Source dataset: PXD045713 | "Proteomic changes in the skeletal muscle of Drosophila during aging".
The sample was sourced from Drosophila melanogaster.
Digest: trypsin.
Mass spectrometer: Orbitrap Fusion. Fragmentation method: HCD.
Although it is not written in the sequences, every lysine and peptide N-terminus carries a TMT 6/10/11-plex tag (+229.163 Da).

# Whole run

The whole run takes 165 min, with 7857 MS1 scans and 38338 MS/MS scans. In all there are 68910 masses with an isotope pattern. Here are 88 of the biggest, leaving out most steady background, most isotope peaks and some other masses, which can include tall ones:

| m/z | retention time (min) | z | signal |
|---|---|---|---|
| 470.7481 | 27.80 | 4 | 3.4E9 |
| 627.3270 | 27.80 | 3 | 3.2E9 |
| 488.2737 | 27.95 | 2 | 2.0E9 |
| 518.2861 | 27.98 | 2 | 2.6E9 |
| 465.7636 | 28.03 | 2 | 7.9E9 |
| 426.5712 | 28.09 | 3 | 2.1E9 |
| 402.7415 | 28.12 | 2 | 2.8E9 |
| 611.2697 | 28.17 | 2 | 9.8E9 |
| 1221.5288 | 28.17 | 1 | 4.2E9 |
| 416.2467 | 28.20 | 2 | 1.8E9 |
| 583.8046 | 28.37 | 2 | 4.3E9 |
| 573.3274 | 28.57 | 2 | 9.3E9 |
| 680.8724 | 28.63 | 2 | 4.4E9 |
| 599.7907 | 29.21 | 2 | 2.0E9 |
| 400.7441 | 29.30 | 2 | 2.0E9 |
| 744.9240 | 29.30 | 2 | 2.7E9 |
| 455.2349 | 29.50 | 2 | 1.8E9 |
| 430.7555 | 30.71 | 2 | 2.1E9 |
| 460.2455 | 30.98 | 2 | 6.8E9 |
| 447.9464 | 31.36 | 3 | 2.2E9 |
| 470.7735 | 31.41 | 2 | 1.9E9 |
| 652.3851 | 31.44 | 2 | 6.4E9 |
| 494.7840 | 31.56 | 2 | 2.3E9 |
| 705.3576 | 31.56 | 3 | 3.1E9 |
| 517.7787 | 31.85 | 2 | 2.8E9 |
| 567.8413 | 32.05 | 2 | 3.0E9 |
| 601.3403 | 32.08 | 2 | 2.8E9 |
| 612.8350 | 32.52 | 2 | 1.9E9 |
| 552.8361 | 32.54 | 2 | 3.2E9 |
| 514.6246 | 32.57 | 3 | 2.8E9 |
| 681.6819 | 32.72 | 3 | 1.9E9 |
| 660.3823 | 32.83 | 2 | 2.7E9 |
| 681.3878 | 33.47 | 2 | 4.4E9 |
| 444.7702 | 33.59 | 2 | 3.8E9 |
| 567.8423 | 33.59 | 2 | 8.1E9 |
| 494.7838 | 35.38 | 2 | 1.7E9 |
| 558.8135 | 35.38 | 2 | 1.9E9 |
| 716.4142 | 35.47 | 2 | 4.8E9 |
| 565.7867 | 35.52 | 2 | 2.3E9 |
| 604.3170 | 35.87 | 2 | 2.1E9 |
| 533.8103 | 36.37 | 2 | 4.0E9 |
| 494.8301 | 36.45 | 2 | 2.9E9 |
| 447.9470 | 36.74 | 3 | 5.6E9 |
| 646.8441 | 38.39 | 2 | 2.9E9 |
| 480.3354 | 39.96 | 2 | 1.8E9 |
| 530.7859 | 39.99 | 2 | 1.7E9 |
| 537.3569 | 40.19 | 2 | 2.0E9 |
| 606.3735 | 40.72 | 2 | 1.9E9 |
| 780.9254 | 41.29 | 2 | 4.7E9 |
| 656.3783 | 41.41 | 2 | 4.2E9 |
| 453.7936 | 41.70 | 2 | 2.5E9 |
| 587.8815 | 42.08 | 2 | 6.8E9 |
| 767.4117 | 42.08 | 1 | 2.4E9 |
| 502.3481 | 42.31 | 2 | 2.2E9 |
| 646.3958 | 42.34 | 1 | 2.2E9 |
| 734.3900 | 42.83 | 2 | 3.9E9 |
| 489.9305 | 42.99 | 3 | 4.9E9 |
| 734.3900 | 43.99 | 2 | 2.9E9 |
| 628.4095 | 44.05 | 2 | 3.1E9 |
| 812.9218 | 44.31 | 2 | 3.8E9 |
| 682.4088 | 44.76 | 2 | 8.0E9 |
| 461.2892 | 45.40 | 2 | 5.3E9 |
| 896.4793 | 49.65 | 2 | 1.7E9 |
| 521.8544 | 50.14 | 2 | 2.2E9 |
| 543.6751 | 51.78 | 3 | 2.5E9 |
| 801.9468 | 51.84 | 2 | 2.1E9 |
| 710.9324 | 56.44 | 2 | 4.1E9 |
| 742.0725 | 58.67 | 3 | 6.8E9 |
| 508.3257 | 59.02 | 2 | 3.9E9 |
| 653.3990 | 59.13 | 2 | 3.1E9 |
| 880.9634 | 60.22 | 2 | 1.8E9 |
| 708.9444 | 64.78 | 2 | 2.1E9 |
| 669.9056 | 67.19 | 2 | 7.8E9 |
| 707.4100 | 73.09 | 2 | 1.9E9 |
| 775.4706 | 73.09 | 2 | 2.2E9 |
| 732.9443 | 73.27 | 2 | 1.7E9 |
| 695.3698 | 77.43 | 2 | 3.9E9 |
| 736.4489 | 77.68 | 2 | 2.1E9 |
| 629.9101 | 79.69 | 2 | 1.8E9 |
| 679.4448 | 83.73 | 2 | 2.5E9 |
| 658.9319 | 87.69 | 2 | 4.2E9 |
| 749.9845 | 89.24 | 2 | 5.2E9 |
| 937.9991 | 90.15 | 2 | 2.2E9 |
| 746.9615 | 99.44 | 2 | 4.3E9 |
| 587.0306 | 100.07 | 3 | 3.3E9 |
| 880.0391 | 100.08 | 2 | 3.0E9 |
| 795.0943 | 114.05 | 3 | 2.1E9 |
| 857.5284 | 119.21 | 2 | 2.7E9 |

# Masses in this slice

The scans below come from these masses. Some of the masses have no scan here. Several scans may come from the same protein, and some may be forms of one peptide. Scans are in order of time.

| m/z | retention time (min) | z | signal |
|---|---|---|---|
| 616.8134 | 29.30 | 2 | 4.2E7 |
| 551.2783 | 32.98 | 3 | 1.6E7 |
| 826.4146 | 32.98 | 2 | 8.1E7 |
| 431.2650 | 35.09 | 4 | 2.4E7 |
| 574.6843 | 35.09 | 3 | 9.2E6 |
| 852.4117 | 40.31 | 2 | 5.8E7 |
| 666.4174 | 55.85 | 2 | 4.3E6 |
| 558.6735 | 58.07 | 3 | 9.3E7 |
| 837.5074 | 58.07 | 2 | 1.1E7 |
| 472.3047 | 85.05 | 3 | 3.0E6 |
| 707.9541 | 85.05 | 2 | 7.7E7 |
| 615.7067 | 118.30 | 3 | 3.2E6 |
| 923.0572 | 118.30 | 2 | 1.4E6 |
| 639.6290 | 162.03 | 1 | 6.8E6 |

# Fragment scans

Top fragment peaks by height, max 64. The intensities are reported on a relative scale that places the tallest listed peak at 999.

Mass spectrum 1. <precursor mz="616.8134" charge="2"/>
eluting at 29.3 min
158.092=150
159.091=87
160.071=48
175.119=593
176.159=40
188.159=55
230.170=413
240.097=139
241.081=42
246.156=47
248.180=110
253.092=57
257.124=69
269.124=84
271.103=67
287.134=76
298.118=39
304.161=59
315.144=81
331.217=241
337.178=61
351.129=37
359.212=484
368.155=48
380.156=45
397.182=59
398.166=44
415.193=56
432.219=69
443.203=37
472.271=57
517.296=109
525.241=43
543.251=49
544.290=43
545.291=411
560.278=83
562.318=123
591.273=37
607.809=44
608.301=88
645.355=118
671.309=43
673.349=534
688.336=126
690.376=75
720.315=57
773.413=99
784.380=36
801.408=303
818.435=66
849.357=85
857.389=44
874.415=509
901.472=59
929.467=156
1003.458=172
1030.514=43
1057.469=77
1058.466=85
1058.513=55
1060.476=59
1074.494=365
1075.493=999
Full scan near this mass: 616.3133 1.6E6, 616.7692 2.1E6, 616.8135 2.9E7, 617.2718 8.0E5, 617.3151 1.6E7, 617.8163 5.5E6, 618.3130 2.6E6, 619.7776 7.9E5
Match: EWQQQER
How sure: 99%
Other candidates: none close
Source protein: Tiggrin (Tig, Q9VMD9)
Peak assignments:
* 175.119 = y1
* 673.349 = b3
* 874.415 = y6
* 359.212 = b1
* 230.170 = cleaved tag
* 545.291 = b2
* 801.408 = b4
* 331.217 = a1
* 929.467 = b5
* 158.092 = y1-NH3
* 688.336 = y5
* 645.355 = a3
* 517.296 = a2
* 773.413 = a4
* 608.301 = precursor-NH3^2
* 159.091 = W immonium
* 560.278 = y4
* 315.144 = WQ internal
* 287.134 = y2-NH3
* 257.124 = QQ internal
* 432.219 = y3
* 304.161 = y2
* 901.472 = a5
* 415.193 = y3-NH3
* 1058.513 = b6
* 543.251 = y4-NH3
* 607.809 = precursor-H2O^2
* 857.389 = y6-NH3
* 671.309 = y5-NH3
* 1030.514 = a6
* 443.203 = WQQ internal
* 784.380 = b4-NH3

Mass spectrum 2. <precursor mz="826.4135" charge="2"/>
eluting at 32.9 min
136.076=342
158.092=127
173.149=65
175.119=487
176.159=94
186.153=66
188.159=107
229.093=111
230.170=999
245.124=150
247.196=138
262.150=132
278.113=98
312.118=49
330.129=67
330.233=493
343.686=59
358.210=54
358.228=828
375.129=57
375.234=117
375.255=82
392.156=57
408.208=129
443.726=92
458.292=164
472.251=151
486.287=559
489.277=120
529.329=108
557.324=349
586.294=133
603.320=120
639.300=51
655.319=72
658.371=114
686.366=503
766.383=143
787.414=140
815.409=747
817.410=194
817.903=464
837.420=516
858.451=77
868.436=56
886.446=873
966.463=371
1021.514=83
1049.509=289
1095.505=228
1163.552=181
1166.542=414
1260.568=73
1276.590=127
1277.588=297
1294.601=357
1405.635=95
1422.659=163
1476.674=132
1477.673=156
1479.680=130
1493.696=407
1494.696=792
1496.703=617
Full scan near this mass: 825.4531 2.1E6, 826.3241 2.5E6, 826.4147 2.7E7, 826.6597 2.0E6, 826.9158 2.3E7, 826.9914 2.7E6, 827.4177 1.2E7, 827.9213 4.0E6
Match: QQAEEAYNNLSR
How sure: 99%
Other candidates: none close
Source protein: FI07923p (Karybeta3, Q9VN44)
Peak assignments:
* 230.170 = cleaved tag
* 886.446 = b6
* 358.228 = b1
* 815.409 = b5
* 486.287 = b2
* 837.420 = y7
* 686.366 = b4
* 330.233 = a1
* 175.119 = y1
* 817.903 = precursor-NH3^2
* 1166.542 = y10
* 966.463 = y8
* 1294.601 = y11
* 557.324 = b3
* 136.076 = Y immonium
* 1277.588 = b9
* 1049.509 = b7
* 1095.505 = y9
* 817.410 = precursor-H2O^2
* 1163.552 = b8
* 458.292 = a2
* 472.251 = y4-NH3
* 245.124 = y2-NH3
* 766.383 = y6
* 787.414 = a5
* 586.294 = y5-NH3
* 262.150 = y2
* 1276.590 = y11-H2O
* 158.092 = y1-NH3
* 489.277 = y4
* 603.320 = y5
* 375.234 = y3
* 658.371 = a4
* 229.093 = NN internal
* 529.329 = a3
* 278.113 = YN internal
* 1021.514 = a7
* 858.451 = a6
* 1260.568 = b9-NH3
* 330.129 = AEE internal
* 392.156 = YNN internal
* 868.436 = b6-H2O
* 358.210 = y3-NH3
* 312.118 = AEE-H2O internal

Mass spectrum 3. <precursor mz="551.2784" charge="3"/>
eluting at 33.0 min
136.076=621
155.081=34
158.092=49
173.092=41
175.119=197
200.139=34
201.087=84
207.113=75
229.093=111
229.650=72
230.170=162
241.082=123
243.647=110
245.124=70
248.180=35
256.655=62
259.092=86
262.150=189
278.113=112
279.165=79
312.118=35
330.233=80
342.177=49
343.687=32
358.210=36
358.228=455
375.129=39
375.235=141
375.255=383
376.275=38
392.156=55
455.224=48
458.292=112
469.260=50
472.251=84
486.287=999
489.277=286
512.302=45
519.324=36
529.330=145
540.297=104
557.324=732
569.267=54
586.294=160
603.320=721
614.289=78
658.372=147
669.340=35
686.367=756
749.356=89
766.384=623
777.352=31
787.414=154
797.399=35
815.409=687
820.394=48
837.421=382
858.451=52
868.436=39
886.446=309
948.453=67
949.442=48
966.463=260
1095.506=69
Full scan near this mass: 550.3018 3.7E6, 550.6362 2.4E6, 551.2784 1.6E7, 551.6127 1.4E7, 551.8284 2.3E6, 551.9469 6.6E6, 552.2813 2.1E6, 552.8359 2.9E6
Same neutral mass as scan 2, in a different charge state and at about the same time. Shared peaks include scan 2's y2, y3, y4, y5, y6, y7, y8 and y9.
Match: QQAEEAYNNLSR
How sure: 99%
Other candidates: none close
Source protein: FI07923p (Karybeta3, Q9VN44)
Peak assignments:
* 486.287 = b2
* 686.367 = b4
* 557.324 = b3
* 603.320 = y5
* 815.409 = b5
* 766.384 = y6
* 136.076 = Y immonium
* 358.228 = b1
* 837.421 = y7
* 886.446 = b6
* 489.277 = y4
* 966.463 = y8
* 175.119 = y1
* 262.150 = y2
* 230.170 = cleaved tag
* 586.294 = y5-NH3
* 787.414 = a5
* 658.372 = a4
* 529.330 = a3
* 375.235 = y3
* 241.082 = EE-H2O internal
* 458.292 = a2
* 278.113 = YN internal
* 229.093 = NN internal
* 540.297 = b3-NH3
* 749.356 = y6-NH3
* 259.092 = EE internal
* 472.251 = y4-NH3
* 201.087 = AE internal
* 330.233 = a1
* 245.124 = y2-NH3
* 1095.506 = y9
* 948.453 = y8-H2O
* 392.156 = YNN internal
* 858.451 = a6
* 469.260 = b2-NH3
* 158.092 = y1-NH3
* 342.177 = NNL internal
* 820.394 = y7-NH3
* 949.442 = y8-NH3
* 173.092 = AE-CO internal
* 868.436 = b6-H2O
* 358.210 = y3-NH3
* 669.340 = b4-NH3
* 797.399 = b5-H2O

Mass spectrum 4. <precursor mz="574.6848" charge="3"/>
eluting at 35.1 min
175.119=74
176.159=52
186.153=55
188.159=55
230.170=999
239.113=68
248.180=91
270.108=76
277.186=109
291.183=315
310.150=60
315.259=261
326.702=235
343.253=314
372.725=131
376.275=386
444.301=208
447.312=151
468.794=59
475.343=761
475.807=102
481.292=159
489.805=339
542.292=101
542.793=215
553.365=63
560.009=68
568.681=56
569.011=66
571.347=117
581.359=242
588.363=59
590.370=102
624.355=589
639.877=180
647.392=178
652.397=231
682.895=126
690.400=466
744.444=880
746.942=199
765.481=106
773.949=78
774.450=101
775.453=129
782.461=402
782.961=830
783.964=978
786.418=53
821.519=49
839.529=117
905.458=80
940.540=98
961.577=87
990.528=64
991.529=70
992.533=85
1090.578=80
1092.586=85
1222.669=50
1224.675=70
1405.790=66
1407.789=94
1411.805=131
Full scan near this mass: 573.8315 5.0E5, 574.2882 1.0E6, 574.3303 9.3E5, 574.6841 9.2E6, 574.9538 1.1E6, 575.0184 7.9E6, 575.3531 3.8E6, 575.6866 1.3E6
Match: ITHALGRPGDVK
How sure: 99%
Other candidates: none close
Source protein: LD44221p (CG11005, Q8SX57)
Peak assignments:
* 230.170 = cleaved tag
* 744.444 = y5
* 475.343 = y2
* 624.355 = b10^2
* 690.400 = y11^2
* 376.275 = y1
* 489.805 = b7^2
* 291.183 = b3^2
* 343.253 = b1
* 315.259 = a1
* 581.359 = b3
* 326.702 = b4^2
* 652.397 = b4
* 444.301 = b2
* 639.877 = y10^2
* 647.392 = y4
* 481.292 = b7-NH3^2
* 372.725 = y5^2
* 571.347 = y9^2
* 765.481 = b5
* 590.370 = y3
* 940.540 = y7-NH3
* 961.577 = b7-NH3
* 270.108 = PGD internal
* 239.113 = TH internal
* 569.011 = precursor-NH3^3
* 553.365 = a3
* 310.150 = THA internal
* 568.681 = precursor-H2O^3

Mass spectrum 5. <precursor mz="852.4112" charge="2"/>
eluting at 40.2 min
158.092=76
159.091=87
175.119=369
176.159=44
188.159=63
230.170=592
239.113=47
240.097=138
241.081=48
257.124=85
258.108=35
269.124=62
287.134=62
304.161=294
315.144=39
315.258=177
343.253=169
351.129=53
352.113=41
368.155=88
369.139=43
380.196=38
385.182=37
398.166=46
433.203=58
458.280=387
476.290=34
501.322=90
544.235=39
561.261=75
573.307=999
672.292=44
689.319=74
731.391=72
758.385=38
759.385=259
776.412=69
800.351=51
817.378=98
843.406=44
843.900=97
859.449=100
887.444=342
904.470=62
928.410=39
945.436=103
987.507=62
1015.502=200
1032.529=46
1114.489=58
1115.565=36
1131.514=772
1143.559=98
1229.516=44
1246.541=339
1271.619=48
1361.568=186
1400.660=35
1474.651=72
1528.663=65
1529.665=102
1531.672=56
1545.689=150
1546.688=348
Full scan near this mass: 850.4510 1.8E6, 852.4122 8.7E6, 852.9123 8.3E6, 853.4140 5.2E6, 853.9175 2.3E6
Match: LDDWQQQQEER
How sure: 99%
Other candidates: none close
Source protein: Tiggrin (Tig, Q9VMD9)
Peak assignments:
* 573.307 = b3
* 1131.514 = y8
* 230.170 = cleaved tag
* 458.280 = b2
* 175.119 = y1
* 887.444 = b5
* 1246.541 = y9
* 304.161 = y2
* 759.385 = b4
* 1015.502 = b6
* 1361.568 = y10
* 315.258 = a1
* 343.253 = b1
* 240.097 = QE-H2O internal
* 945.436 = y7
* 859.449 = a5
* 1143.559 = b7
* 817.378 = y6
* 843.900 = precursor-NH3^2
* 159.091 = W immonium
* 257.124 = QQ internal
* 158.092 = y1-NH3
* 561.261 = y4
* 689.319 = y5
* 731.391 = a4
* 987.507 = a6
* 287.134 = y2-NH3
* 433.203 = y3
* 1114.489 = y8-NH3
* 800.351 = y6-NH3
* 1271.619 = b8
* 843.406 = precursor-H2O^2
* 672.292 = y5-NH3
* 1229.516 = y9-NH3
* 544.235 = y4-NH3
* 928.410 = y7-NH3
* 315.144 = WQ internal
* 385.182 = QQQ internal
* 1115.565 = a7
* 258.108 = QE internal
* 1400.660 = b9

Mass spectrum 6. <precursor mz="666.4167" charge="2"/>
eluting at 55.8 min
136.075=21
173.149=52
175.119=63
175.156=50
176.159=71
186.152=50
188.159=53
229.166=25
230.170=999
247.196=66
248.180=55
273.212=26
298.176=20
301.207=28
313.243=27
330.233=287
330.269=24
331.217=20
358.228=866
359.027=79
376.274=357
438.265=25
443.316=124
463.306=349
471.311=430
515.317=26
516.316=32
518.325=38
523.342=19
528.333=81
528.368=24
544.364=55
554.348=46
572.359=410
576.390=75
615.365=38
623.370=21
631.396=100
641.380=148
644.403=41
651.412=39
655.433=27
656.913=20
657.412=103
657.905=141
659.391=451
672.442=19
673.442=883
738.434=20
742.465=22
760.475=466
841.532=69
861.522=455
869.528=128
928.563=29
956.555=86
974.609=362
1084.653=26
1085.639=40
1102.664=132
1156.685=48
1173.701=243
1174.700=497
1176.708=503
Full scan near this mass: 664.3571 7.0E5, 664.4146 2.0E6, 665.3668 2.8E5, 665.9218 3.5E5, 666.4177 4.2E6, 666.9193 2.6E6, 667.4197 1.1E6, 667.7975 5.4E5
Match: QLTSPLSK
How sure: 99%
Other candidates: none close
Source protein: Spermathreecae, isoform F (sp3, Q0KI33)
Peak assignments:
* 230.170 = cleaved tag
* 673.442 = y4
* 358.228 = b1
* 760.475 = y5
* 861.522 = y6
* 659.391 = b4
* 471.311 = b2
* 572.359 = b3
* 974.609 = y7
* 376.274 = y1
* 463.306 = y2
* 330.233 = a1
* 641.380 = b4-H2O
* 657.905 = precursor-NH3^2
* 869.528 = b6
* 443.316 = a2
* 657.412 = precursor-H2O^2
* 631.396 = a4
* 956.555 = b7
* 576.390 = y3
* 841.532 = a6
* 544.364 = a3
* 554.348 = b3-H2O
* 928.563 = a7
* 655.433 = y4-H2O
* 742.465 = y5-H2O
* 738.434 = b5-H2O
* 298.176 = SPL internal

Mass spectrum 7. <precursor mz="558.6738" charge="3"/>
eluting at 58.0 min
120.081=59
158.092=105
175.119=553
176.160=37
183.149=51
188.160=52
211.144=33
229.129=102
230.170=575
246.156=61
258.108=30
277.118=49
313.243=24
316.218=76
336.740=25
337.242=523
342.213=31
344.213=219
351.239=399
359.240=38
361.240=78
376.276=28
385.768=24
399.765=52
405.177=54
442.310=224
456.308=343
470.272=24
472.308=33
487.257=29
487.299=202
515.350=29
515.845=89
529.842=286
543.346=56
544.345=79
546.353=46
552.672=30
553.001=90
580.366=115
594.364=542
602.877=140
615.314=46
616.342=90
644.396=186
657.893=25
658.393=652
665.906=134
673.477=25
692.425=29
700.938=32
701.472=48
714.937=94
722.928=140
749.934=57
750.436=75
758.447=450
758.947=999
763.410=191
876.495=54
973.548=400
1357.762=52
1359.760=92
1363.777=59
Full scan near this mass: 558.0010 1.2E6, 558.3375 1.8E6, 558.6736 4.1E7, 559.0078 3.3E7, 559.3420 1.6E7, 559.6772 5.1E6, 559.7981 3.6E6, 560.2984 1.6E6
Match: NKPIFEQIAR
How sure: 99%
Other candidates: none close
Source protein: Tiggrin (Tig, Q9VMD9)
Peak assignments:
* 658.393 = b7^2
* 230.170 = cleaved tag
* 175.119 = y1
* 594.364 = b6^2
* 973.548 = y8
* 351.239 = b2^2
* 456.308 = b4^2
* 529.842 = b5^2
* 344.213 = b1
* 487.299 = y4
* 763.410 = y6
* 665.906 = y9^2
* 158.092 = y1-NH3
* 229.129 = y2-NH3
* 714.937 = b8^2
* 553.001 = precursor-NH3^3
* 616.342 = y5
* 316.218 = a1
* 246.156 = y2
* 120.081 = F immonium
* 405.177 = FEQ internal
* 876.495 = y7
* 399.765 = b3^2
* 183.149 = PI-CO internal
* 277.118 = FE internal
* 701.472 = b2
* 615.314 = PIFEQ internal
* 359.240 = y3
* 211.144 = PI internal
* 342.213 = y3-NH3
* 552.672 = precursor-H2O^3
* 258.108 = EQ internal
* 487.257 = PIFE internal
* 673.477 = a2
* 470.272 = y4-NH3

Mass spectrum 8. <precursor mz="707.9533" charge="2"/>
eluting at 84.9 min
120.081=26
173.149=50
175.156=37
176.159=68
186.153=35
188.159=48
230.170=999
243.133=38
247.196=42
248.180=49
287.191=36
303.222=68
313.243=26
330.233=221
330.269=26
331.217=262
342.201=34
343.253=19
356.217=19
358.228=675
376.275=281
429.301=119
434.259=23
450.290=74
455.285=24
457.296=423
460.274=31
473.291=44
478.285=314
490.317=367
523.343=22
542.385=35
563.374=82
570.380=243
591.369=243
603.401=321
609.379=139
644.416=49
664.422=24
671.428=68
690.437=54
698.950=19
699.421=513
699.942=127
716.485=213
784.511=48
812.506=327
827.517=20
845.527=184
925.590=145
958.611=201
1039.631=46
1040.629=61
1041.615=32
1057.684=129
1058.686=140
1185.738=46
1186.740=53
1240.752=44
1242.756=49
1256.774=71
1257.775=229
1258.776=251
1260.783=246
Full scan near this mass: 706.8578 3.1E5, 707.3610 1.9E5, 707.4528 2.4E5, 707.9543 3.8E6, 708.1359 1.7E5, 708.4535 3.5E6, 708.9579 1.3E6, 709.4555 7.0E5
Match: QVLEIINK
How sure: 99%
Other candidates: none close
Source protein: FI07923p (Karybeta3, Q9VN44)
Peak assignments:
* 230.170 = cleaved tag
* 358.228 = b1
* 699.421 = b4
* 457.296 = b2
* 490.317 = y2
* 812.506 = b5
* 603.401 = y3
* 376.275 = y1
* 570.380 = b3
* 330.233 = a1
* 716.485 = y4
* 958.611 = y6
* 845.527 = y5
* 925.590 = b6
* 1058.686 = y7 iso1
* 1057.684 = y7
* 429.301 = a2
* 671.428 = a4
* 784.511 = a5
* 1039.631 = b7
* 473.291 = y2-NH3
* 243.133 = LE internal
* 542.385 = a3
* 342.201 = VLE internal
* 455.285 = VLEI internal
* 827.517 = y5-H2O
* 698.950 = precursor-H2O^2
* 356.217 = LEI internal

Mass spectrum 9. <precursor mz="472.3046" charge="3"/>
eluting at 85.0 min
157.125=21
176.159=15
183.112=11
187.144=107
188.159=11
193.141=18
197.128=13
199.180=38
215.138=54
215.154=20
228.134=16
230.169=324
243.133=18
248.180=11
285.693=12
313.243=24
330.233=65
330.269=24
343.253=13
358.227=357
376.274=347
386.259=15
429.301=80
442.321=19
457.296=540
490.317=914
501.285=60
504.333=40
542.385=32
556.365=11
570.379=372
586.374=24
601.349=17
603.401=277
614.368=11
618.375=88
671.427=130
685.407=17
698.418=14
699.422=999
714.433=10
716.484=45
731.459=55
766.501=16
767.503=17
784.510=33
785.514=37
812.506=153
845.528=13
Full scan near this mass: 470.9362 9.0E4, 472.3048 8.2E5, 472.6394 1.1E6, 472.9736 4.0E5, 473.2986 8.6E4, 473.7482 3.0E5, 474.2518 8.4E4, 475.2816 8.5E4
The same neutral mass as scan 8, at another charge and at about the same time. The peaks in common include that scan's b3, b4, b5, y1, y2, y3, y4 and y5.
Match: QVLEIINK
How sure: 99%
Other candidates: none close
Source protein: FI07923p (Karybeta3, Q9VN44)
Peak assignments:
* 699.422 = b4
* 490.317 = y2
* 457.296 = b2
* 570.379 = b3
* 358.227 = b1
* 376.274 = y1
* 230.169 = cleaved tag
* 603.401 = y3
* 812.506 = b5
* 671.427 = a4
* 429.301 = a2
* 330.233 = a1
* 215.138 = LE-CO internal
* 716.484 = y4
* 784.510 = a5
* 542.385 = a3
* 586.374 = y3-NH3
* 243.133 = LE internal
* 228.134 = IN internal
* 845.528 = y5

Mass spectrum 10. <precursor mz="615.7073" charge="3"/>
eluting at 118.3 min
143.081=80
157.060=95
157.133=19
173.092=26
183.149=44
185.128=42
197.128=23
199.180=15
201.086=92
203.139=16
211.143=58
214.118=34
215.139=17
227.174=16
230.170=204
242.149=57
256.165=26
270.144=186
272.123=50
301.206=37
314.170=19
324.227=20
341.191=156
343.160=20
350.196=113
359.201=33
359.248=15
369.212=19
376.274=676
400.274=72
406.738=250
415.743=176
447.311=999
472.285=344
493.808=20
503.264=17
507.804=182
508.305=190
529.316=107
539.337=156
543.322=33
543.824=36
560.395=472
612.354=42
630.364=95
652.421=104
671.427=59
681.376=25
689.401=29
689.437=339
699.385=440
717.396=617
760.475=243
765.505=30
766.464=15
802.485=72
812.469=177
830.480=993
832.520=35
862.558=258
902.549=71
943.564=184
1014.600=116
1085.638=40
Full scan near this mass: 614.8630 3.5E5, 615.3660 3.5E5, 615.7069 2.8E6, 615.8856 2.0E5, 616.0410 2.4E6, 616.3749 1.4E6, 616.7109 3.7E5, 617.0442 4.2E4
Match: AVETSLLAAAELAK
How sure: 99%
Other candidates: none close
Source protein: Pyruvate dehydrogenase E1 component subunit beta, mitochondrial (Pdhb, Q7K5K3)
Peak assignments:
* 447.311 = y2
* 830.480 = b6
* 376.274 = y1
* 717.396 = b5
* 560.395 = y3
* 699.385 = b5-H2O
* 689.437 = y4
* 760.475 = y5
* 230.170 = cleaved tag
* 943.564 = b7
* 812.469 = b6-H2O
* 1014.600 = b8
* 529.316 = b3
* 630.364 = b4
* 201.086 = AE internal
* 143.081 = AA internal
* 400.274 = b2
* 802.485 = a6
* 902.549 = y7
* 671.427 = y4-H2O
* 272.123 = AAE internal
* 612.354 = b4-H2O
* 185.128 = LA internal
* 1085.638 = b9
* 301.206 = b1
* 214.118 = AAA internal
* 689.401 = a5
* 173.092 = AE-CO internal
* 256.165 = LAA internal
* 343.160 = AAAE internal
* 157.133 = LA-CO internal
* 314.170 = AEL internal
* 227.174 = LL internal
* 359.248 = y1-NH3
* 199.180 = LL-CO internal

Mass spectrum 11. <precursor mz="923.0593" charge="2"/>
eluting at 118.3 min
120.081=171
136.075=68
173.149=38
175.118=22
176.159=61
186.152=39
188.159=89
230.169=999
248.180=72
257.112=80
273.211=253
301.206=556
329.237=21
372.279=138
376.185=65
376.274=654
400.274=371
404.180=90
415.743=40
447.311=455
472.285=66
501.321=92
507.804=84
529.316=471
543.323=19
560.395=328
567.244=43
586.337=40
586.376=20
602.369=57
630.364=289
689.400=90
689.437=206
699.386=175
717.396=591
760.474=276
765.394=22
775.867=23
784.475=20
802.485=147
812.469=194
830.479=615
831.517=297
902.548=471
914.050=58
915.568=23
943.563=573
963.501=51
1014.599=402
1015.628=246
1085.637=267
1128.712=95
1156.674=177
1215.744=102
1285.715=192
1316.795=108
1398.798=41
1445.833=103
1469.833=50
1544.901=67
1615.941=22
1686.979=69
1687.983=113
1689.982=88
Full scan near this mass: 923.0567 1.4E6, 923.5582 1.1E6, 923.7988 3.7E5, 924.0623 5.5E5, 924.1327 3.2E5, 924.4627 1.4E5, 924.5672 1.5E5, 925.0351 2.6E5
The same neutral mass as scan 10, at another charge and at about the same time. Shared peaks include scan 10's b8, b9, y1, y2, y3, y4, y5 and y7.
Match: AVETSLLAAAELAK
How sure: 99%
Other candidates: none close
Source protein: Pyruvate dehydrogenase E1 component subunit beta, mitochondrial (Pdhb, Q7K5K3)
Peak assignments:
* 230.169 = cleaved tag
* 376.274 = y1
* 830.479 = b6
* 717.396 = b5
* 943.563 = b7
* 301.206 = b1
* 529.316 = b3
* 902.548 = y7
* 447.311 = y2
* 1014.599 = b8
* 400.274 = b2
* 560.395 = y3
* 831.517 = y6
* 630.364 = b4
* 760.474 = y5
* 1085.637 = b9
* 273.211 = a1
* 1015.628 = y8
* 689.437 = y4
* 812.469 = b6-H2O
* 1285.715 = b11
* 1156.674 = b10
* 699.386 = b5-H2O
* 802.485 = a6
* 372.279 = a2
* 1316.795 = y11
* 1445.833 = y12
* 1215.744 = y10
* 1128.712 = y9
* 501.321 = a3
* 689.400 = a5
* 1544.901 = y13
* 914.050 = precursor-H2O^2
* 602.369 = a4
* 1469.833 = b13
* 1398.798 = b12
* 915.568 = a7

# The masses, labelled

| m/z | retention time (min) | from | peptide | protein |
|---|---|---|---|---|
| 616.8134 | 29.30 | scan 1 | EWQQQER | Tig |
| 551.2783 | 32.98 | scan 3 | QQAEEAYNNLSR | Karybeta3 |
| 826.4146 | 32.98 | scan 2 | QQAEEAYNNLSR | Karybeta3 |
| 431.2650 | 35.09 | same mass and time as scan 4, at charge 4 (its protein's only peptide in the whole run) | ITHALGRPGDVK | LD44221p (Q8SX57) (rests on one peptide) |
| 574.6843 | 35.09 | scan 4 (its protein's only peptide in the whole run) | ITHALGRPGDVK | LD44221p (Q8SX57) (rests on one peptide) |
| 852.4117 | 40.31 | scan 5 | LDDWQQQQEER | Tig |
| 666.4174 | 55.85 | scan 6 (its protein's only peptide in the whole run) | QLTSPLSK | sp3 (rests on one peptide) |
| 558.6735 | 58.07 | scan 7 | NKPIFEQIAR | Tig |
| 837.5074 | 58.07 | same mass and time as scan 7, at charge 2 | NKPIFEQIAR | Tig |
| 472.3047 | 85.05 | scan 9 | QVLEIINK | Karybeta3 |
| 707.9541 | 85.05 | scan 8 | QVLEIINK | Karybeta3 |
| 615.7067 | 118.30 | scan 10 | AVETSLLAAAELAK | Pdhb |
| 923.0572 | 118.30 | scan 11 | AVETSLLAAAELAK | Pdhb |
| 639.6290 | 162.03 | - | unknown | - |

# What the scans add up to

- Scans 1, 5 and 7: 3 peptides of Tiggrin (Tig, Q9VMD9). These scans cover residues 344-354, 782-788 and 1559-1568 of its 2188 residues.
- Scans 2, 3, 8 and 9: 2 peptides of FI07923p (Karybeta3, Q9VN44). These scans cover residues 24-35 and 793-800 of its 1105 residues.